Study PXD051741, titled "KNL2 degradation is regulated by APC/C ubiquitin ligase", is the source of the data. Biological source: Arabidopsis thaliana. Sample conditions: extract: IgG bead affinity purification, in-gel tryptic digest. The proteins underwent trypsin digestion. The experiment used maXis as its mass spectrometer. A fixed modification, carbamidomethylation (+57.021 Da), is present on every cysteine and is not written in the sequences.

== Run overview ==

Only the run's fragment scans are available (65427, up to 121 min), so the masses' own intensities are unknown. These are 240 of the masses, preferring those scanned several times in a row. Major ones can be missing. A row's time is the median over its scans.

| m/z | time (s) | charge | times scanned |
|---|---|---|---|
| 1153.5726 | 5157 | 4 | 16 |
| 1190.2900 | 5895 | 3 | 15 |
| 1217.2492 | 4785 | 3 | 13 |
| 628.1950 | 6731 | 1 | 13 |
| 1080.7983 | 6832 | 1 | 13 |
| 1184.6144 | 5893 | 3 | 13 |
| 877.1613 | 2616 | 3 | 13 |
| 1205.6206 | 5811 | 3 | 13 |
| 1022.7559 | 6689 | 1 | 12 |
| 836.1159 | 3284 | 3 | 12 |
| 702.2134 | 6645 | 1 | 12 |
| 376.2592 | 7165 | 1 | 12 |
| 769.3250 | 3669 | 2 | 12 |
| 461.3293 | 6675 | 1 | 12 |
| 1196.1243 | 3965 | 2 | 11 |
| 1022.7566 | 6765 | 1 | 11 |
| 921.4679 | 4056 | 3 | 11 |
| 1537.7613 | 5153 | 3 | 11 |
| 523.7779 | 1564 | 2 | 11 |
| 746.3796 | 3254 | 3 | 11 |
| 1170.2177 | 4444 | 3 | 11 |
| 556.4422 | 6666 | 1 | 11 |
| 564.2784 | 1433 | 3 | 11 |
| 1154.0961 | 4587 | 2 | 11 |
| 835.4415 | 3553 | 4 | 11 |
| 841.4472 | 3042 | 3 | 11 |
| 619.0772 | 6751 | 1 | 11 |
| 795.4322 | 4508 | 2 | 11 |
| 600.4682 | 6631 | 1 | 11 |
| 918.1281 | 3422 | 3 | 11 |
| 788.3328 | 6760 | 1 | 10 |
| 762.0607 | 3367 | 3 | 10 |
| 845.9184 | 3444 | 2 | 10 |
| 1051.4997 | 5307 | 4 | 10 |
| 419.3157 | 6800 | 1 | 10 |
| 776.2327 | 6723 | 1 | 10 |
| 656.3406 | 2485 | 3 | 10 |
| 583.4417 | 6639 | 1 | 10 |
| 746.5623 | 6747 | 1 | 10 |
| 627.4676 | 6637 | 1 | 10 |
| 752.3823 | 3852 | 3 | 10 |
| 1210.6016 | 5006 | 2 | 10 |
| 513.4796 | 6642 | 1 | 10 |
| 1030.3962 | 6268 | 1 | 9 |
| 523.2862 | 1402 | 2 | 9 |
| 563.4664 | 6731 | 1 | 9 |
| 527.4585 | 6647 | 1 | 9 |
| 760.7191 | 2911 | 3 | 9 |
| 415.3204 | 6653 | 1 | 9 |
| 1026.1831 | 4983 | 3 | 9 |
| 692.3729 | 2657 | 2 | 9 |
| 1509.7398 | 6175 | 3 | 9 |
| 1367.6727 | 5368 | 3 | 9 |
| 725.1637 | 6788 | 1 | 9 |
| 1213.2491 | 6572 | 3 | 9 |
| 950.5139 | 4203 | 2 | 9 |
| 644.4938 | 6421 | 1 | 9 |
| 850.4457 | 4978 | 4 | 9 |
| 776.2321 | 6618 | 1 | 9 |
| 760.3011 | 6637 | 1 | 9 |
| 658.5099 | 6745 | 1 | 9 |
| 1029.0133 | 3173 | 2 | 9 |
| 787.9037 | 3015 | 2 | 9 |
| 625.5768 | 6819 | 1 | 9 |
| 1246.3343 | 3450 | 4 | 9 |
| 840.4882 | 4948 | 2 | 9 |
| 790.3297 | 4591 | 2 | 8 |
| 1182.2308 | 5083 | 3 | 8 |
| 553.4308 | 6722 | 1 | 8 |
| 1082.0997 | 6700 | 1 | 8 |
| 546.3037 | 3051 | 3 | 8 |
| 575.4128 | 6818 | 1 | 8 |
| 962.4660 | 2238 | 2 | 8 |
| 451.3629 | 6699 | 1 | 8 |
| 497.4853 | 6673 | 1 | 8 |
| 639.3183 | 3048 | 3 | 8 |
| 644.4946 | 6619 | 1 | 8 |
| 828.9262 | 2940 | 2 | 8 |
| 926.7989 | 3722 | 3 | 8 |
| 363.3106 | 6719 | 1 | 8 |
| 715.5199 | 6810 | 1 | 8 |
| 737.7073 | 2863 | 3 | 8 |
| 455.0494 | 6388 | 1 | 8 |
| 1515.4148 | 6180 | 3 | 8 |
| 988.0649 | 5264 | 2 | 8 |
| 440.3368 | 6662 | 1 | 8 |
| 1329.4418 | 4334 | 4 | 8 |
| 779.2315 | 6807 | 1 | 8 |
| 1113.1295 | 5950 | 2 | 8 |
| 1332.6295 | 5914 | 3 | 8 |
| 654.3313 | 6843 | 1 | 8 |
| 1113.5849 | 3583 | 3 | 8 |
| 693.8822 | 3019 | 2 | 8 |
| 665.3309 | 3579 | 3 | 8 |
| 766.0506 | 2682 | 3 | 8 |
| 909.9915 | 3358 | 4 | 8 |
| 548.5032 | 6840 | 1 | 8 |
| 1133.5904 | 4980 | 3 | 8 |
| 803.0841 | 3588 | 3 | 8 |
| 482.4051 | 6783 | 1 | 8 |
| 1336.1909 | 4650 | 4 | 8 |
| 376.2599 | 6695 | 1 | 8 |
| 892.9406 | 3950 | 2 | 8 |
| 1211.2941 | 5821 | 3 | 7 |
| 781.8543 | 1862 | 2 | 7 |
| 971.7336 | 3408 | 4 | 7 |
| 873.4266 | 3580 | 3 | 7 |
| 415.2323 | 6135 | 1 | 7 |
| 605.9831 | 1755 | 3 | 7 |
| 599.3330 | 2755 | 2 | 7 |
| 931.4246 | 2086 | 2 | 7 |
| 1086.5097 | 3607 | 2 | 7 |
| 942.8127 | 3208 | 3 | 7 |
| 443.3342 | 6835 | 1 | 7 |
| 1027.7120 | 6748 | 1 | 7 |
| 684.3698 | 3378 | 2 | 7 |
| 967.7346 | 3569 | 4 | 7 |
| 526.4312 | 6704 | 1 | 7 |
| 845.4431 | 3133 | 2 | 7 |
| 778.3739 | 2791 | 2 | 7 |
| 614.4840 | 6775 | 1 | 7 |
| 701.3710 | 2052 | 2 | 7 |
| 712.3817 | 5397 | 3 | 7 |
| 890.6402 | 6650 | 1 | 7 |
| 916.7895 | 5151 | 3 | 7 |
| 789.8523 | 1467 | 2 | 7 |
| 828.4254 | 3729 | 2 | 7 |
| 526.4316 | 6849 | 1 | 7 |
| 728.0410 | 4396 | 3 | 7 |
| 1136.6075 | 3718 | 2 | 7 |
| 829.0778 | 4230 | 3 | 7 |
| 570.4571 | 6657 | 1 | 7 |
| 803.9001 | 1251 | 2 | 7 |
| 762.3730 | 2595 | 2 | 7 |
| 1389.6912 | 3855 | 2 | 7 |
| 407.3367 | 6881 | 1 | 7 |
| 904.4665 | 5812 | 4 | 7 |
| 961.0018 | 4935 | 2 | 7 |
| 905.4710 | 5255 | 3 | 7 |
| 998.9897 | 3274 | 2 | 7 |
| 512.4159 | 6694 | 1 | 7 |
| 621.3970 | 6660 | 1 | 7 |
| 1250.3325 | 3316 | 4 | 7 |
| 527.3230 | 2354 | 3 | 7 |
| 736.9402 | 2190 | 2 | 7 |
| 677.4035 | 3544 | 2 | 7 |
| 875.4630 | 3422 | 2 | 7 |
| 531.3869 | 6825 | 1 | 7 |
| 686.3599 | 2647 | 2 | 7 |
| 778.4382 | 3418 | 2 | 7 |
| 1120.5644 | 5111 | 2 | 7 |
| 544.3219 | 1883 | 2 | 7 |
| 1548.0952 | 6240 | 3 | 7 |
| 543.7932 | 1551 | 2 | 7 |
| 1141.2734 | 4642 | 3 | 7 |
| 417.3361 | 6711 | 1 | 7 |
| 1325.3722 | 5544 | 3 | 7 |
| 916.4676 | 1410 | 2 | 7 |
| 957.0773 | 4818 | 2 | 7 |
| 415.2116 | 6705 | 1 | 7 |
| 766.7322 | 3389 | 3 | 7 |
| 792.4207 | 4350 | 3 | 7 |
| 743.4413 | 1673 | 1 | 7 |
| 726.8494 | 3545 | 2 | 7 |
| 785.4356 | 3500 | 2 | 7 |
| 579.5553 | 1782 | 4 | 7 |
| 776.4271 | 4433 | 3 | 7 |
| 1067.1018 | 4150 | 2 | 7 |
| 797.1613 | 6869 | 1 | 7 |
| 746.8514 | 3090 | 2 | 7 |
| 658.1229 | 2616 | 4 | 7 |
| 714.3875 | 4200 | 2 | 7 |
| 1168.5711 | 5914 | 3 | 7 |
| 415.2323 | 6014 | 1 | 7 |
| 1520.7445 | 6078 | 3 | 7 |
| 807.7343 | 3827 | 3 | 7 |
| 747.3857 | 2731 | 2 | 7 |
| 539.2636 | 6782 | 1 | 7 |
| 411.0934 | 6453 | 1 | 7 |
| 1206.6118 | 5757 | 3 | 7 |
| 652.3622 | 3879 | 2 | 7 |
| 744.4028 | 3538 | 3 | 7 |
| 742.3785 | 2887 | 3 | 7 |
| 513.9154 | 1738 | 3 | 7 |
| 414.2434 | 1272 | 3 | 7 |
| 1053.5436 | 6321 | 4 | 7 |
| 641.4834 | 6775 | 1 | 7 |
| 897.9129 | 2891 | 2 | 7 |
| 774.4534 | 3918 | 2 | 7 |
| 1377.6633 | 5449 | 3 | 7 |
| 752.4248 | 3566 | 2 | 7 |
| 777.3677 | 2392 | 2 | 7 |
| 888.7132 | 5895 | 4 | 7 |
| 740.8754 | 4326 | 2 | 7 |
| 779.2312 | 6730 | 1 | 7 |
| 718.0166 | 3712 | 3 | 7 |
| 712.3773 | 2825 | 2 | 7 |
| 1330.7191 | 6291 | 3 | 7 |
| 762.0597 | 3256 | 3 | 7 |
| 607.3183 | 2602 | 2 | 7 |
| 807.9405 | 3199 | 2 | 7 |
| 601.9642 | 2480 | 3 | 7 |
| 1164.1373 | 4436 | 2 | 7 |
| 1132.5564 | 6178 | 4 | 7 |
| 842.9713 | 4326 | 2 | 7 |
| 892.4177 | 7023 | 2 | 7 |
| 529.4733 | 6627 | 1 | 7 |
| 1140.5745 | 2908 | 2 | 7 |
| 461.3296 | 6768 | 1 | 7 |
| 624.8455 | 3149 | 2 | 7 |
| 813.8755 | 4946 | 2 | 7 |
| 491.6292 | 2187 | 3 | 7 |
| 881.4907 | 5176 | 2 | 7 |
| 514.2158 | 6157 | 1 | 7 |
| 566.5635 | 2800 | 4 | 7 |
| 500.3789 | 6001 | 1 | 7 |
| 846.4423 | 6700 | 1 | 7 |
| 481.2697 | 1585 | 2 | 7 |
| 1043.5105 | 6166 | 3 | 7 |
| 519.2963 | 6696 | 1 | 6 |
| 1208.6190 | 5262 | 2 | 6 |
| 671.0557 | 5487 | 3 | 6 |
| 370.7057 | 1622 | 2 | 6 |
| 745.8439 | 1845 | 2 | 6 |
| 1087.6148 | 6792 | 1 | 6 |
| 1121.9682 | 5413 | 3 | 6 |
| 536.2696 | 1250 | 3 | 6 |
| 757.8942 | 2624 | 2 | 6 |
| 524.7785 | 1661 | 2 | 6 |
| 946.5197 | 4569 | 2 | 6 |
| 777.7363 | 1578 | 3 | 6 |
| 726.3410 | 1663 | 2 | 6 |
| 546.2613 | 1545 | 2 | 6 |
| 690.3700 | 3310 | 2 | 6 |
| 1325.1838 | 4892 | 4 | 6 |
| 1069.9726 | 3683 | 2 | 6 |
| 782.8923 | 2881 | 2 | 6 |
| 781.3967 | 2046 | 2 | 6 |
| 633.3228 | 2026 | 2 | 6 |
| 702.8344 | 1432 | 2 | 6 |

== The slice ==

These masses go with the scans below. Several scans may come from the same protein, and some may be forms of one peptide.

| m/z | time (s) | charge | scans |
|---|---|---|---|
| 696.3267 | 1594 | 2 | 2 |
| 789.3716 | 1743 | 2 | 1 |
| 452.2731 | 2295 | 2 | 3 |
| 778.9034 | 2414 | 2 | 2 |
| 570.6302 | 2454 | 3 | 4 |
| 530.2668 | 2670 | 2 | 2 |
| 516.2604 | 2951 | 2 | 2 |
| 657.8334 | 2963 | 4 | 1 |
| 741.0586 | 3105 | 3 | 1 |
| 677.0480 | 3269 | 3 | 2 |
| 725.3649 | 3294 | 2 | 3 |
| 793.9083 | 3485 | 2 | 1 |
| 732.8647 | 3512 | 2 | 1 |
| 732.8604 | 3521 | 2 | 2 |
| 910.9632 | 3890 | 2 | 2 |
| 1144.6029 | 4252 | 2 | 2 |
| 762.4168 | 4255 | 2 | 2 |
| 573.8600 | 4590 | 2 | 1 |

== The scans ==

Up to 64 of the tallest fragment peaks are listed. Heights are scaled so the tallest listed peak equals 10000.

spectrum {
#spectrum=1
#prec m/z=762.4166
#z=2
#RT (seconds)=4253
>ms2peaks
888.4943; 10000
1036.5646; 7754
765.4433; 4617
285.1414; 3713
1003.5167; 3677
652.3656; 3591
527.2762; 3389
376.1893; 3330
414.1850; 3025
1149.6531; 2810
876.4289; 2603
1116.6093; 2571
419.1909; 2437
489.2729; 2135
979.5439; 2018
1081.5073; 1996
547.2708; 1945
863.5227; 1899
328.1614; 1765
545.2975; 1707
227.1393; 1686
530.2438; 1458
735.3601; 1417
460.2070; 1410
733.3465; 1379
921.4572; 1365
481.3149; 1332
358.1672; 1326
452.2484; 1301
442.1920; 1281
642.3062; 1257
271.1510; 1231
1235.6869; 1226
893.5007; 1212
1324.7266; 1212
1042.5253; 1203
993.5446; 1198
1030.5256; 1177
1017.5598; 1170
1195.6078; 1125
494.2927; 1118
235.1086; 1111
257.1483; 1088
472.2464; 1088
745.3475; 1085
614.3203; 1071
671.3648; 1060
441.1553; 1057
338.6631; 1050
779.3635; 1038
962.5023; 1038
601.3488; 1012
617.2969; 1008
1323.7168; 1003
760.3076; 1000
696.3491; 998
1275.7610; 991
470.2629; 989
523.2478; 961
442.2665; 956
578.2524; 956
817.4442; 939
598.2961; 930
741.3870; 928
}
Fragment ions:
y6 652.3656
y7 765.4433
y9 979.5439
y10 1036.5646
y11 1149.6531
y13 1323.7168
b6 545.2975
b5-H2O 470.2629
b6-H2O 527.2762
b7-H2O 642.3062
b8-H2O 741.3870
y13 isotope 1324.7266
Sequence: SLSSLGDVIFSLASK, fairly confident

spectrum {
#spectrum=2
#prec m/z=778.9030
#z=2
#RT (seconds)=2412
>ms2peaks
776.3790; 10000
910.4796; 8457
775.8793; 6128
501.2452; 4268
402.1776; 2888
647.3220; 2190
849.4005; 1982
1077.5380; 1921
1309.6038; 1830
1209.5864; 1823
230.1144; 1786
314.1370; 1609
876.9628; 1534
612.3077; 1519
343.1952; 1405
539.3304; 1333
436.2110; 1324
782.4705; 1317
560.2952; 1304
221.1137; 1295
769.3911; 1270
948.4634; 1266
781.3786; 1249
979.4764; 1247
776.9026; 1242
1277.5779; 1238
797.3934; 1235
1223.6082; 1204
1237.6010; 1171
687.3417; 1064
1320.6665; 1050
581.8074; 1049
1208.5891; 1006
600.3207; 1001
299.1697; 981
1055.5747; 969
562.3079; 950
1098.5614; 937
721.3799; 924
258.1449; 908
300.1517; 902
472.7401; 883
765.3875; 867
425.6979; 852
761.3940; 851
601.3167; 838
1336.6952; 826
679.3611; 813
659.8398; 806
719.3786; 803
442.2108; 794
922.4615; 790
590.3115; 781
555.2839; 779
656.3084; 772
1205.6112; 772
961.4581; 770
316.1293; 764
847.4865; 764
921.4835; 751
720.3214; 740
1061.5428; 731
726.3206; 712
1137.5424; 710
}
Fragment ions:
y2 221.1137
y6 647.3220
b8 797.3934
b9 910.4796
b12 1223.6082
b12++ 612.3077
b13 1336.6952
b14++ 719.3786
b12-H2O 1205.6112
b13-H2O++ 659.8398
Sequence: IIGAHSM[Oxidation]ALPDTLTT, fairly confident

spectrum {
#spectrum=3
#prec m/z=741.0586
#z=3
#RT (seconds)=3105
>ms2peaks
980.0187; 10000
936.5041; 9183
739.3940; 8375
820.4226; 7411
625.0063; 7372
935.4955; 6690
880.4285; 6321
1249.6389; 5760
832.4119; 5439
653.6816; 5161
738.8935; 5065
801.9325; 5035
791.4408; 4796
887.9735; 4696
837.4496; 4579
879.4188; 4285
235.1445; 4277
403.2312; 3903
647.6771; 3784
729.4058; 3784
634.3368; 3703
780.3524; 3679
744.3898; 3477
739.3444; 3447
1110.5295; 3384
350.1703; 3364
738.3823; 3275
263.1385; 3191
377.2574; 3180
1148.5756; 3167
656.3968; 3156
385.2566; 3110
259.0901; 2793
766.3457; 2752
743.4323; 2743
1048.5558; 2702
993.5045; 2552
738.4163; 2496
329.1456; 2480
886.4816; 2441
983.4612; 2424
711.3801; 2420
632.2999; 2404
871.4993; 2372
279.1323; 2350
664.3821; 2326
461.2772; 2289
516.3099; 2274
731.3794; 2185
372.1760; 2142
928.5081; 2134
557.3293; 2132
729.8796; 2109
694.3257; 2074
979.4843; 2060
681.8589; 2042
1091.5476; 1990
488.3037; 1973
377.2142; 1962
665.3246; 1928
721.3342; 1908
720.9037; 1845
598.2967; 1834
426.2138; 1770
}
Fragment ions:
y6++ 377.2574
y14++ 801.9325
y15++ 837.4496
y16++ 887.9735
y17++ 936.5041
y18++ 980.0187
y18+++ 653.6816
b2 263.1385
b3 350.1703
a2 235.1445
Sequence: VYSPTASQADVFSDIRPLVR, fairly confident

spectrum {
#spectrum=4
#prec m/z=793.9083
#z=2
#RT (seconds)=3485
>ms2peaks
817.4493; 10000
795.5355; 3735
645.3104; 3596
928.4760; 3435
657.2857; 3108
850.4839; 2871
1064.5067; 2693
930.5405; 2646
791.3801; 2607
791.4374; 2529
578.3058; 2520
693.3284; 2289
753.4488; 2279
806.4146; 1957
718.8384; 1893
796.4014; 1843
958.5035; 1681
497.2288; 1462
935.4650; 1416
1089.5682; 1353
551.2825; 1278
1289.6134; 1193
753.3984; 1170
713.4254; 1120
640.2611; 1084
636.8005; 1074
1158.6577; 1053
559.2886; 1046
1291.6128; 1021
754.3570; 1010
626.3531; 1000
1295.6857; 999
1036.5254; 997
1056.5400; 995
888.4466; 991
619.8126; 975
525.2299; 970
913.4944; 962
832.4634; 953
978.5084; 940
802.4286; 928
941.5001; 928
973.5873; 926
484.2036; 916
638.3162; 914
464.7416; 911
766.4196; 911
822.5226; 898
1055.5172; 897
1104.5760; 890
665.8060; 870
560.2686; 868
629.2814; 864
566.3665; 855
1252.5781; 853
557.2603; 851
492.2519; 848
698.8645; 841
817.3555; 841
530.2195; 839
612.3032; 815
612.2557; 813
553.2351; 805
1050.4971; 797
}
Fragment ions:
y7 817.4493
y8 930.5405
b7 657.2857
y7-CH4SO 753.4488
y8-NH3 913.4944
b7-NH3 640.2611
Sequence: DAGADNLIPM[Oxidation]ELALK, tentative
Looks chimeric with: ISPSLQSEVFPQEELDQFQR/3 at m/z 793.06, with y4 578.3058, b6 626.3531, y5 693.3284, y6 806.4146, b9 941.5001, y8 1064.5067, y10 1289.6134

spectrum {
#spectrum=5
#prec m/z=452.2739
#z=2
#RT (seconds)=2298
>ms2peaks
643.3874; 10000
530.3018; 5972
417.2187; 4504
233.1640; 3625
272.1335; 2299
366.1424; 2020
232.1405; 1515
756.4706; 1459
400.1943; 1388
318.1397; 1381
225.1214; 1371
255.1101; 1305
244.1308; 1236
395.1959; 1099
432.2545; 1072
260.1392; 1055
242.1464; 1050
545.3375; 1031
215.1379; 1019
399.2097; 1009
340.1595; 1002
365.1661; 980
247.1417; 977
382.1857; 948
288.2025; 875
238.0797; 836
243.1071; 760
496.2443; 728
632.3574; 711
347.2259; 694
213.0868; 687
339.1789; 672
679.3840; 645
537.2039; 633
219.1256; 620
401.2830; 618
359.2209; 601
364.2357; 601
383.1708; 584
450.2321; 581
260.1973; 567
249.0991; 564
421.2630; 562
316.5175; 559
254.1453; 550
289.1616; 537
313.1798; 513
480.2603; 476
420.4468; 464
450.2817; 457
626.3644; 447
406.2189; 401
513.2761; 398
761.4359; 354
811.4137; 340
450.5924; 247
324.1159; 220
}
Fragment ions:
y2 289.1616
y3 417.2187
y4 530.3018
y5 643.3874
y6 756.4706
y2-NH3 272.1335
y3-H2O 399.2097
y3-NH3 400.1943
y4-NH3 513.2761
y5-NH3 626.3644
a2 233.1640
int(QN) 243.1071
Sequence: FILLQNR, fairly confident

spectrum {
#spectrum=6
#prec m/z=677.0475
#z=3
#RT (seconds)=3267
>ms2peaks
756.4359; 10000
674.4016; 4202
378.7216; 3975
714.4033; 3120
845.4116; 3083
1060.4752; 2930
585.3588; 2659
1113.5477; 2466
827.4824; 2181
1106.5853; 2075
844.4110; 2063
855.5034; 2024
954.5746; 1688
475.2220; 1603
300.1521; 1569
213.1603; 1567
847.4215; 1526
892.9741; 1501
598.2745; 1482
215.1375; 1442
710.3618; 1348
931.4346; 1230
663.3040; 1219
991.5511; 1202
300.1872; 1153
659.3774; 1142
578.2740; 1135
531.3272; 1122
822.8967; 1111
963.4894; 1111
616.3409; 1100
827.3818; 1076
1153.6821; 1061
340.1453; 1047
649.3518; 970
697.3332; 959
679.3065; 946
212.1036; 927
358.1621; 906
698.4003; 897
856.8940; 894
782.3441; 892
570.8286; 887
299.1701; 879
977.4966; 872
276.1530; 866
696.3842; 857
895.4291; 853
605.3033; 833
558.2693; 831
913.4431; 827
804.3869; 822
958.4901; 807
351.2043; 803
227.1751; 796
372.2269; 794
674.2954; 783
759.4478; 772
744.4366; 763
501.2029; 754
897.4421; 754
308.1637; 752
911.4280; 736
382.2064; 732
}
Fragment ions:
y5 531.3272
y6 659.3774
y7 756.4359
y7++ 378.7216
y8 855.5034
y9 954.5746
b2 213.1603
b9-H2O 958.4901
int(DPYV) 475.2220
Sequence: VITSDPYVTVVVPQATLAR, fairly confident

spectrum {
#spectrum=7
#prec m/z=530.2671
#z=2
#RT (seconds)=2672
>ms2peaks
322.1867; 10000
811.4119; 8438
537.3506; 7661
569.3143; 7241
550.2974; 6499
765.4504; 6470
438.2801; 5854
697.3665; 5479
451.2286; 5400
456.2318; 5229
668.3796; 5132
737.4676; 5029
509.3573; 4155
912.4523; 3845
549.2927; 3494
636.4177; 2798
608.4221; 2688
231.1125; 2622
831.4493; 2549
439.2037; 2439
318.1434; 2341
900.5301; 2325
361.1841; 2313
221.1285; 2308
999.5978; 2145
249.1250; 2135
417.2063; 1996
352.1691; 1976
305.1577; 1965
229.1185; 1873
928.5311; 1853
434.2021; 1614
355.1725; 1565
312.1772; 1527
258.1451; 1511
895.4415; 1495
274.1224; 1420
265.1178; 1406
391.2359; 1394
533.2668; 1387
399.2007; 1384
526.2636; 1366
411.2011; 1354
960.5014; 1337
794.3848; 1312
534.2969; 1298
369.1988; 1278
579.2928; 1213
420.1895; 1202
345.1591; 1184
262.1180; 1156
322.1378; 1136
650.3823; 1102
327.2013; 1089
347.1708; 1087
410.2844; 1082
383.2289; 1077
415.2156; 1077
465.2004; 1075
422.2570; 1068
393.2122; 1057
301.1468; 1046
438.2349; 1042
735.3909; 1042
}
Fragment ions:
y2 322.1867
y3 451.2286
y4 550.2974
y5 697.3665
y6 811.4119
y7 912.4523
b2 249.1250
y2-NH3 305.1577
y3-NH3 434.2021
y4-NH3 533.2668
y6-NH3 794.3848
b2-H2O 231.1125
b3-H2O 345.1591
a2 221.1285
int(NFV) 361.1841
Sequence: FTNFVEFR, confident

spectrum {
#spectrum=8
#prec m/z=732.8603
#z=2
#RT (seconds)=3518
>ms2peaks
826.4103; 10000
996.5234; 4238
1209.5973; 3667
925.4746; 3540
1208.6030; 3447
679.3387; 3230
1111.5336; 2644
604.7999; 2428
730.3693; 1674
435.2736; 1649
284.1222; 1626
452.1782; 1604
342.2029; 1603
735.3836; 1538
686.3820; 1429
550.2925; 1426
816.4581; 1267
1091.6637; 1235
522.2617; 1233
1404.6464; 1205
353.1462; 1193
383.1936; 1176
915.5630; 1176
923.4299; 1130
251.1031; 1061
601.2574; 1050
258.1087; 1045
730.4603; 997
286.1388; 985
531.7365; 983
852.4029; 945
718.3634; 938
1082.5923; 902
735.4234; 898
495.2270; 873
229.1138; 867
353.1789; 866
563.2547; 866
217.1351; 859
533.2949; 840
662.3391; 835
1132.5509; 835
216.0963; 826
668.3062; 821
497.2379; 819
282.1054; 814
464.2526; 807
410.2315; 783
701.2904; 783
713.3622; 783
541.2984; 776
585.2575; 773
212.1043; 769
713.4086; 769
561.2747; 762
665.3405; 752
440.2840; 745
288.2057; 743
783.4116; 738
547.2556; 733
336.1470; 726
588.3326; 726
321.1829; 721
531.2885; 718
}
Fragment ions:
y2 288.2057
y3 435.2736
y4 550.2925
y5 679.3387
y6 826.4103
y7 925.4746
y8 996.5234
y9 1111.5336
y10 1208.6030
y10++ 604.7999
b5-NH3 452.1782
int(PDA) 284.1222
int(DAV) 286.1388
int(PDAV) 383.1936
y10 isotope 1209.5973
Sequence: AANPDAVFEDFIR, confident

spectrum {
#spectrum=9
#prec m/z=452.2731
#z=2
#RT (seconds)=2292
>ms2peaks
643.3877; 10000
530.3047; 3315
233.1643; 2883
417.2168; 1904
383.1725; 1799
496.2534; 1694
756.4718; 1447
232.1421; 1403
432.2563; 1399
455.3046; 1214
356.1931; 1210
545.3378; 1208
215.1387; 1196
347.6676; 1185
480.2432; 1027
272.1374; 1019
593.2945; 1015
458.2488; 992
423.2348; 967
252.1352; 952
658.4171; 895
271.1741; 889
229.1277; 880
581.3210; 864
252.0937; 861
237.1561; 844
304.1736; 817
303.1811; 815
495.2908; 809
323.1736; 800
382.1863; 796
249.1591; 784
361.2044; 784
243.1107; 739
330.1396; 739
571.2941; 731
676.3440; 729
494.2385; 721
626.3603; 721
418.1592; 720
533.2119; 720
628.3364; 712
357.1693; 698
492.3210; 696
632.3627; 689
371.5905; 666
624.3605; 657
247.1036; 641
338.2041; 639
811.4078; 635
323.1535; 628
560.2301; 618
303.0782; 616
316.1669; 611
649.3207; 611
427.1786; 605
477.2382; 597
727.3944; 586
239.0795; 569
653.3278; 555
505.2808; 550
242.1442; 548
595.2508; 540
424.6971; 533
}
Same precursor as scan 5 and at about the same time. Shared peaks include that scan's y3, y4, y5 and y6.
Fragment ions:
y3 417.2168
y4 530.3047
y5 643.3877
y6 756.4718
y2-NH3 272.1374
y5-NH3 626.3603
a2 233.1643
int(LQN) 356.1931
Sequence: FILLQNR, leaning

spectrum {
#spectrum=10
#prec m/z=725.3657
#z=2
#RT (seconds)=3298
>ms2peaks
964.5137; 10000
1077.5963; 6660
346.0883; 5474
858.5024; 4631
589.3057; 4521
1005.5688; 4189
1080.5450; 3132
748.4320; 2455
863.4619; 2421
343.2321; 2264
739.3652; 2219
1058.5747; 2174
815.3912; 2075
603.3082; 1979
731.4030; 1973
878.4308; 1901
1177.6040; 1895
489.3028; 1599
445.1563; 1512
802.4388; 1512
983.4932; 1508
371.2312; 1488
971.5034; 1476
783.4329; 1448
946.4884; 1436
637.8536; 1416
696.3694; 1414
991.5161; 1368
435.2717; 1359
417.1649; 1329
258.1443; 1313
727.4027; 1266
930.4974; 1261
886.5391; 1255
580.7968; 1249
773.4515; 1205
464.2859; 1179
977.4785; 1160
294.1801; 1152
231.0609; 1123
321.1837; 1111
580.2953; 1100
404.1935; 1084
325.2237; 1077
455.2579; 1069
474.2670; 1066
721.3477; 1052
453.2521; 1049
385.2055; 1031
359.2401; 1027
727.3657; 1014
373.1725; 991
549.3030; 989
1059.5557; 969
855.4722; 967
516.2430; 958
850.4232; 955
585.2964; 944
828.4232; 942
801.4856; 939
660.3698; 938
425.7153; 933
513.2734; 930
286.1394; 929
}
Fragment ions:
y5 489.3028
y8 801.4856
y9 858.5024
y10 1005.5688
b2 231.0609
b3 346.0883
b4 445.1563
Sequence: DDDVFGAQIIGTAK, fairly confident
Looks chimeric with: LGSILTDGQVGIFK/2 at m/z 724.41, with b3 258.1443, y2 294.1801, b4 371.2312, y4 464.2859, y7 748.4320, y8 863.4619, y9 964.5137, y10 1077.5963

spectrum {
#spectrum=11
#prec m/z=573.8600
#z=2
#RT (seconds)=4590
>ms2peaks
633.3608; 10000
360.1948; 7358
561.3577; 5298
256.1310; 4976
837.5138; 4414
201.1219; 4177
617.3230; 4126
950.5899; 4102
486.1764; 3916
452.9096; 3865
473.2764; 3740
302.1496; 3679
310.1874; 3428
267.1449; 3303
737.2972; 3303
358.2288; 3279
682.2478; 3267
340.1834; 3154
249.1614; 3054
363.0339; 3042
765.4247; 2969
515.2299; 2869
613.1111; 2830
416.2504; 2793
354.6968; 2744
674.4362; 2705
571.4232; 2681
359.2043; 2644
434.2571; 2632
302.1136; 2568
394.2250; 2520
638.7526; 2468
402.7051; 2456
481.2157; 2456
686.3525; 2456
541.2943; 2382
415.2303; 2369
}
Fragment ions:
y5 473.2764
b4 561.3577
b5 674.4362
Sequence: RYKIIGGIAR, doubtful

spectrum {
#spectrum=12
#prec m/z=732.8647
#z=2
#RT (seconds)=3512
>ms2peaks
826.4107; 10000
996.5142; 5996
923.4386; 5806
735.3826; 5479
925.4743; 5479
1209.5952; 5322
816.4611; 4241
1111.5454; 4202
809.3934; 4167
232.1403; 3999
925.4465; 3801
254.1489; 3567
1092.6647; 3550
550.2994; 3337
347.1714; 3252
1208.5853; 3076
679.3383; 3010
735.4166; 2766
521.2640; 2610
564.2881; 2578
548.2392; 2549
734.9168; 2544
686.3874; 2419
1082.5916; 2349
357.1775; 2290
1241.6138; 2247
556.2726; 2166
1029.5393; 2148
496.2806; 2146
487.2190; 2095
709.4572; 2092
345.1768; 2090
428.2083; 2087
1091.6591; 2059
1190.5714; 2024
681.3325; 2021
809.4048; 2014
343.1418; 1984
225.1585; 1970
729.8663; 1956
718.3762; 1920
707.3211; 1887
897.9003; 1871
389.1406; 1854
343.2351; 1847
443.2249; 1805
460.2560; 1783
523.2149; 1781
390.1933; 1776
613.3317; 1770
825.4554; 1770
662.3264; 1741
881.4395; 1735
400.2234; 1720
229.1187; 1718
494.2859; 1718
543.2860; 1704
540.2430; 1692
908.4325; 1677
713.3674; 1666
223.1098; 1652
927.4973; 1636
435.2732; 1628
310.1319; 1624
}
Same precursor as scan 8 and at about the same time. Recurring here: that scan's y3, y4, y5, y6, y7, y8, y9 and y10.
Fragment ions:
y3 435.2732
y4 550.2994
y5 679.3383
y6 826.4107
y7 925.4743
y8 996.5142
y9 1111.5454
y9++ 556.2726
y10 1208.5853
b6 540.2430
y5-NH3 662.3264
y6-NH3 809.3934
y10-H2O 1190.5714
b6-NH3 523.2149
Sequence: AANPDAVFEDFIR, fairly confident

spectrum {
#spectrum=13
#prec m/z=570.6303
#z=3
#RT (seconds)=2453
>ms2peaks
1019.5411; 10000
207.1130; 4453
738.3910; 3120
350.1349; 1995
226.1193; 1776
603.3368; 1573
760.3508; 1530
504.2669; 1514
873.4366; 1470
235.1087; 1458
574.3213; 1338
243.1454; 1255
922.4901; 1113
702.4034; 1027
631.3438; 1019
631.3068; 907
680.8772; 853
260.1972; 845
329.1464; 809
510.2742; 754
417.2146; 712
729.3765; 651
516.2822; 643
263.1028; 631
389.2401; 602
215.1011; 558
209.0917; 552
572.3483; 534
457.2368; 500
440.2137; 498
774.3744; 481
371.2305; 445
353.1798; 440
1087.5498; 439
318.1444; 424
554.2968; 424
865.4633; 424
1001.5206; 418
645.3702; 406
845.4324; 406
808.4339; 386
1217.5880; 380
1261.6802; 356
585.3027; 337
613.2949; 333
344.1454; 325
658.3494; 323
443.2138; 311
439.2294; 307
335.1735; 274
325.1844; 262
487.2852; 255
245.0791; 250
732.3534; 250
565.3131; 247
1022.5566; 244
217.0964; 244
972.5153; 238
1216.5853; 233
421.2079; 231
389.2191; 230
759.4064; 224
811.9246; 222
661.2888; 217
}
Fragment ions:
y9 1261.6802
y9++ 631.3438
y10++ 680.8772
y11++ 738.3910
b2 235.1087
b3 350.1349
b2-H2O 217.0964
a2 207.1130
Sequence: AYDVLINFEQRWR, leaning

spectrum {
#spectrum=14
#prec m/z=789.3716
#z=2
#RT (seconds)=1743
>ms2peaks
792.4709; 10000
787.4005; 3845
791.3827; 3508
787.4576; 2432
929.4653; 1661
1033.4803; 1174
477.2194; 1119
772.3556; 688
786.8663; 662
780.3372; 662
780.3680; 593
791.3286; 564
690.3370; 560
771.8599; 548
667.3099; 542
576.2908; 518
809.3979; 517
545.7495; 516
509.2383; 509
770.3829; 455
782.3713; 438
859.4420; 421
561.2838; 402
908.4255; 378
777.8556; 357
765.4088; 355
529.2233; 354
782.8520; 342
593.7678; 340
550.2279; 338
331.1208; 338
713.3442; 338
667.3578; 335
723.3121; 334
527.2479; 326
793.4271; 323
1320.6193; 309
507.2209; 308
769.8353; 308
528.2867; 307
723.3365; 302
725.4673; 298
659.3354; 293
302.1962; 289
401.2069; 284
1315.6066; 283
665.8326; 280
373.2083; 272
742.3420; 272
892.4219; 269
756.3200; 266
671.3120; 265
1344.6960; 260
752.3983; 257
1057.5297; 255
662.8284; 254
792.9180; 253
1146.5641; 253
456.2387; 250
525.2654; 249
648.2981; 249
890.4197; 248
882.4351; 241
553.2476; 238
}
Fragment ions:
y4 477.2194
y5 576.2908
y6 690.3370
y7 791.3827
y9 1033.4803
y10 1146.5641
b4 331.1208
b6-H2O 527.2479
parent-H2O++ 780.3680
Sequence: GSADTLNQTNVGNMR, confident

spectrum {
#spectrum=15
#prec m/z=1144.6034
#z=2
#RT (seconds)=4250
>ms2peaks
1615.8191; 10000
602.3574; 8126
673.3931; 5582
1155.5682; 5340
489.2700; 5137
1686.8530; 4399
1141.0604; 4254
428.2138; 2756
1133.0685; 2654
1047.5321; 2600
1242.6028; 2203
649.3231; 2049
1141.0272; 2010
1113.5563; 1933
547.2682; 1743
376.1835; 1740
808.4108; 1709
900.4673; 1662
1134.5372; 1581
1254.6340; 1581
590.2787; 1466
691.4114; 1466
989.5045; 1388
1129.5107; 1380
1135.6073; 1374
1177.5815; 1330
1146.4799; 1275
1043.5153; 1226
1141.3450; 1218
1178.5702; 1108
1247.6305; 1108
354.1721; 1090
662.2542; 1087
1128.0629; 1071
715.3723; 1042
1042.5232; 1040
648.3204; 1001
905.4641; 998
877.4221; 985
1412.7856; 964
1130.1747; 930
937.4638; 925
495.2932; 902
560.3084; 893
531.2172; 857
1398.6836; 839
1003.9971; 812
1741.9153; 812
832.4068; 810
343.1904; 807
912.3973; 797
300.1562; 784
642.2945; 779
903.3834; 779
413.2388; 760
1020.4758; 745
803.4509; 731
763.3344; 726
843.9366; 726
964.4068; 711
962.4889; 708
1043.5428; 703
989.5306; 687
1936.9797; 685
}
Fragment ions:
y5 547.2682
y6 648.3204
y7 763.3344
y9 989.5045
y16 1615.8191
y16++ 808.4108
y17 1686.8530
y17++ 843.9366
y18++ 900.4673
b3 376.1835
b4 489.2700
b5 602.3574
b6 673.3931
b14 1412.7856
b17 1741.9153
parent-H2O++ 1135.6073
Sequence: DFLLIAPQSASGVLLDTPESSK, fairly confident

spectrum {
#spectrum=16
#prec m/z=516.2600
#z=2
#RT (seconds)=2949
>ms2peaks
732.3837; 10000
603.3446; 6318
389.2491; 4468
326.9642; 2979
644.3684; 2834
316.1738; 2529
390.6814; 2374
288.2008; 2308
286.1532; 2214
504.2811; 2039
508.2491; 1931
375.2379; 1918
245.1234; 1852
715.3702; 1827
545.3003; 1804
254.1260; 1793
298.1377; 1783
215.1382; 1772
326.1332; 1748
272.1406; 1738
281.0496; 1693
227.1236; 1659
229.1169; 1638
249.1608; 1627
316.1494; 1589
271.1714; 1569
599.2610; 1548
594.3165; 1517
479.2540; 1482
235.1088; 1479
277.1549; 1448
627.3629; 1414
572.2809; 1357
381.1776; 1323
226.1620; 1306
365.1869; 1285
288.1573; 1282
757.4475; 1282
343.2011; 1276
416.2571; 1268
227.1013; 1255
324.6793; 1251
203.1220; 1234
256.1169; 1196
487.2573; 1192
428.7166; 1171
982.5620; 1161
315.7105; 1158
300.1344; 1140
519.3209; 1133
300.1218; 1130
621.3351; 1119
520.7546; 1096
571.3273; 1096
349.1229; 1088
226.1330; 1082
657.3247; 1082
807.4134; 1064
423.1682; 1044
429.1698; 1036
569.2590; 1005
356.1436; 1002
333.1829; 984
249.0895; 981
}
Fragment ions:
y2 288.2008
y3 375.2379
y5 603.3446
y6 732.3837
b3 300.1344
b4 429.1698
y2-NH3 271.1714
y6-NH3 715.3702
int(LDS-H2O) 298.1377
int(LDS) 316.1494
Sequence: NANELDSIR, fairly confident

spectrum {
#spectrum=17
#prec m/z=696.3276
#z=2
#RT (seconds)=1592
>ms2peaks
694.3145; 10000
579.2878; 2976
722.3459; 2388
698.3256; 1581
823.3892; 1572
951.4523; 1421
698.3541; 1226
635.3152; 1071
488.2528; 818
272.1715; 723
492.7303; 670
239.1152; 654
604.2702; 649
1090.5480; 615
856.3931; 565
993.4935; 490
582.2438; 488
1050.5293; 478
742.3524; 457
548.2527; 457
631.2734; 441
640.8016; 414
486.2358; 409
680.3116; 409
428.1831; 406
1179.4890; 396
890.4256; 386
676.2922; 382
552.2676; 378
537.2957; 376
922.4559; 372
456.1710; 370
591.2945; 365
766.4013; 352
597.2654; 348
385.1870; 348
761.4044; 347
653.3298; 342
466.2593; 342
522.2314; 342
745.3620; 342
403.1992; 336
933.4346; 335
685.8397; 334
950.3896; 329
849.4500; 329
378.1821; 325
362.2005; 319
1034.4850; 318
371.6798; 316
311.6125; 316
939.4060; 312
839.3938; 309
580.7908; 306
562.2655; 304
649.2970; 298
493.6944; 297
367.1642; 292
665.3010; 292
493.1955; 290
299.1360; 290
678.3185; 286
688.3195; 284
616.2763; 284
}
Fragment ions:
y3 378.1821
y8 950.3896
y10 1179.4890
y11-NH3++ 631.2734
b6-H2O 653.3298
b7-H2O 766.4013
Sequence: IVTQNDIDDACK, tentative

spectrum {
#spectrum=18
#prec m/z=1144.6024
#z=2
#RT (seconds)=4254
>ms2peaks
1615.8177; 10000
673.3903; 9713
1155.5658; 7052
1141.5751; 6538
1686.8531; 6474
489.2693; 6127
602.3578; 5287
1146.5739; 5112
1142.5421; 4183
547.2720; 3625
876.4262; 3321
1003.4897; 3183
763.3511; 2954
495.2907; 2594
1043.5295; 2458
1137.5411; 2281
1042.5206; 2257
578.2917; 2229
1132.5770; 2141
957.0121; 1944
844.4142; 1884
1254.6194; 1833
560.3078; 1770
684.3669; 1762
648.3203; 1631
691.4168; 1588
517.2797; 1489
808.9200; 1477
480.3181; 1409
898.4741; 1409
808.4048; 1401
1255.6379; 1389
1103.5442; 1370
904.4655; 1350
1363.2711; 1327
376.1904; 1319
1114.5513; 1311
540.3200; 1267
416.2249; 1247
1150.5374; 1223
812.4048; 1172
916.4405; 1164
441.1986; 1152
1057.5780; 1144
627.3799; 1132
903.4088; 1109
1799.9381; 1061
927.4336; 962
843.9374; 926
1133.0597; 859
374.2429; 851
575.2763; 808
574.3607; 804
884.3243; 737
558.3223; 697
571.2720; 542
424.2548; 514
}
The same precursor as scan 15 and at about the same time. Shared peaks include scan 15's b6, y5, y6, y7, y16, y16++, y17 and y17++.
Fragment ions:
y5 547.2720
y6 648.3203
y7 763.3511
y8 876.4262
y16 1615.8177
y16++ 808.4048
y17 1686.8531
y17++ 843.9374
y18 1799.9381
y19++ 957.0121
b3 376.1904
b4 489.2693
b5 602.3578
b6 673.3903
a5 574.3607
int(FLL) 374.2429
Sequence: DFLLIAPQSASGVLLDTPESSK, fairly confident

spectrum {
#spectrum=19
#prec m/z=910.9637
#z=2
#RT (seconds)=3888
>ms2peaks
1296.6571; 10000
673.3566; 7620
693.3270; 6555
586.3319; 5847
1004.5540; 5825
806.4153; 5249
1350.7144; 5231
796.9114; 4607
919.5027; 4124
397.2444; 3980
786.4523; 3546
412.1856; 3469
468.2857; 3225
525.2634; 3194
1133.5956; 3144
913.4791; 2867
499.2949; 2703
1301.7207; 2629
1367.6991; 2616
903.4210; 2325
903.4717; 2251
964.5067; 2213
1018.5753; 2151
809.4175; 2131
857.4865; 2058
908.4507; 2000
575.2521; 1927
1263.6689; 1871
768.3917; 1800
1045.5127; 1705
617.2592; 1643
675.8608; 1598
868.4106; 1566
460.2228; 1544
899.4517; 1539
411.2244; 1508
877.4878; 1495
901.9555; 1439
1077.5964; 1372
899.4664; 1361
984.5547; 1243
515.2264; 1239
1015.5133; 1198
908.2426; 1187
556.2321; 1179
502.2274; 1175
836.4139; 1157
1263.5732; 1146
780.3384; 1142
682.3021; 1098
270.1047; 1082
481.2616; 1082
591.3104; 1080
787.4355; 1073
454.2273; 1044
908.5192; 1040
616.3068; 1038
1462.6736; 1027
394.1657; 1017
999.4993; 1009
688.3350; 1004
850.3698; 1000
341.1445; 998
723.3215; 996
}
Fragment ions:
y5 693.3270
y6 806.4153
y7 919.5027
y8 1018.5753
y9 1133.5956
y10 1296.6571
y11 1367.6991
y13++ 768.3917
y14++ 796.9114
b5 454.2273
b6 525.2634
b7 688.3350
b10 1015.5133
parent-H2O++ 901.9555
int(DGPA) 341.1445
Sequence: IDGPAAYDVLINFEQR, confident

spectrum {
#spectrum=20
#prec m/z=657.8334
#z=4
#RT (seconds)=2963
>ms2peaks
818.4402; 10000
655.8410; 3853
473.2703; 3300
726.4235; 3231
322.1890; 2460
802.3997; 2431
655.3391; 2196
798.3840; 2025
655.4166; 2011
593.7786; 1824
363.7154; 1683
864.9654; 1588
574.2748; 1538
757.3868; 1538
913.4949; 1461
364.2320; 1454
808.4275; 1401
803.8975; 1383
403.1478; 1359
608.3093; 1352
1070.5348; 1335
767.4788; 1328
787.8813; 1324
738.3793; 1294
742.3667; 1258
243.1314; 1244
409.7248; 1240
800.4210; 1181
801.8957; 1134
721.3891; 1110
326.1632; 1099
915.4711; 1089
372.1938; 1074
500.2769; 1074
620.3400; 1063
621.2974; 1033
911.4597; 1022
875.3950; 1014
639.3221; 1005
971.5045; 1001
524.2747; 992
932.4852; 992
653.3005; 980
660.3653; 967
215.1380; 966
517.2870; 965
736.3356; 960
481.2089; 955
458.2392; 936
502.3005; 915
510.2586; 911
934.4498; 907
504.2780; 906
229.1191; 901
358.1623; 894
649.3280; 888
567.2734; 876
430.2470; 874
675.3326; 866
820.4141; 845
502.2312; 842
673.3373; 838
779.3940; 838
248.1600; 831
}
Fragment ions:
y2 248.1600
y5 473.2703
y6 620.3400
y7 721.3891
y8 818.4402
y8++ 409.7248
y9 932.4852
y14++ 787.8813
b3 364.2320
b7 808.4275
y8-H2O 800.4210
y9-NH3++ 458.2392
Sequence: ILHDLDTVFKDDFHNPTFPAGTK, fairly confident

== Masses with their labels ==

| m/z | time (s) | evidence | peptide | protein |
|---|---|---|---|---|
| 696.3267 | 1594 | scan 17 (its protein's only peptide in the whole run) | IVTQNDIDDACK (uncertain) | ETL1, if the peptide is right (rests on one peptide) |
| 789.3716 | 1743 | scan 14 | GSADTLNQTNVGNMR | MQJ2.13 |
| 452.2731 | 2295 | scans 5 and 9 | FILLQNR | AP17 |
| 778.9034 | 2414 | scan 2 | IIGAHSM[Oxidation]ALPDTLTT | PLDDELTA |
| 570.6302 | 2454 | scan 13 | AYDVLINFEQRWR (uncertain) | PLDDELTA, if the peptide is right |
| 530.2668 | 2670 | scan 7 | FTNFVEFR | AP17 |
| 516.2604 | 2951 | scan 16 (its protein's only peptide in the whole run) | NANELDSIR | MEE29 (rests on one peptide) |
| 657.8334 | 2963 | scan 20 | ILHDLDTVFKDDFHNPTFPAGTK | PLDDELTA |
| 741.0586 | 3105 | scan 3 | VYSPTASQADVFSDIRPLVR | KIN14P |
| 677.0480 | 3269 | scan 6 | VITSDPYVTVVVPQATLAR | PLDDELTA |
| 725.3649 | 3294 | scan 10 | DDDVFGAQIIGTAK | PLDDELTA |
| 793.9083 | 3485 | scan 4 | DAGADNLIPM[Oxidation]ELALK (uncertain) | PLDDELTA, if the peptide is right |
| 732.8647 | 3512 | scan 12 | AANPDAVFEDFIR | MQJ2.13 |
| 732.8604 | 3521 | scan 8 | AANPDAVFEDFIR | MQJ2.13 |
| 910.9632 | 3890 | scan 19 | IDGPAAYDVLINFEQR | PLDDELTA |
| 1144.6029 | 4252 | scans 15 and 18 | DFLLIAPQSASGVLLDTPESSK | MQJ2.13 |
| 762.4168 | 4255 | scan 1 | SLSSLGDVIFSLASK | KIN14P |
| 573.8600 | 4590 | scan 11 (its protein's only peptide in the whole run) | RYKIIGGIAR (only a guess) | CRK11 (or a close relative), if the peptide is right (rests on one peptide) |

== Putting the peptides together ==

- Scans 1 and 3: 2 peptides of Kinesin-like protein KIN-14P (KIN14P, Q0WN69). These scans cover residues 560-579 and 770-784 of its 1025 residues.
- Scans 2, 6, 10, 19 and 20: 5 peptides of Phospholipase D delta (PLDDELTA, Q9C5Y0). These scans cover residues 74-92, 125-138, 411-433, 446-461 and 854-868 of its 868 residues. Scans 4 and 13 may belong here too.
- Scans 5 and 7: 2 peptides of AP-2 complex subunit sigma (AP17, Q84WL9). These scans cover residues 4-10 and 46-53 of its 142 residues. Scan 9 may belong here too.
- Scans 8, 12, 14, 15 and 18: 3 peptides of Rab3 GTPase-activating protein catalytic subunit (MQJ2.13, Q8RWW8). These scans cover residues 118-139, 640-652 and 750-764 of its 963 residues.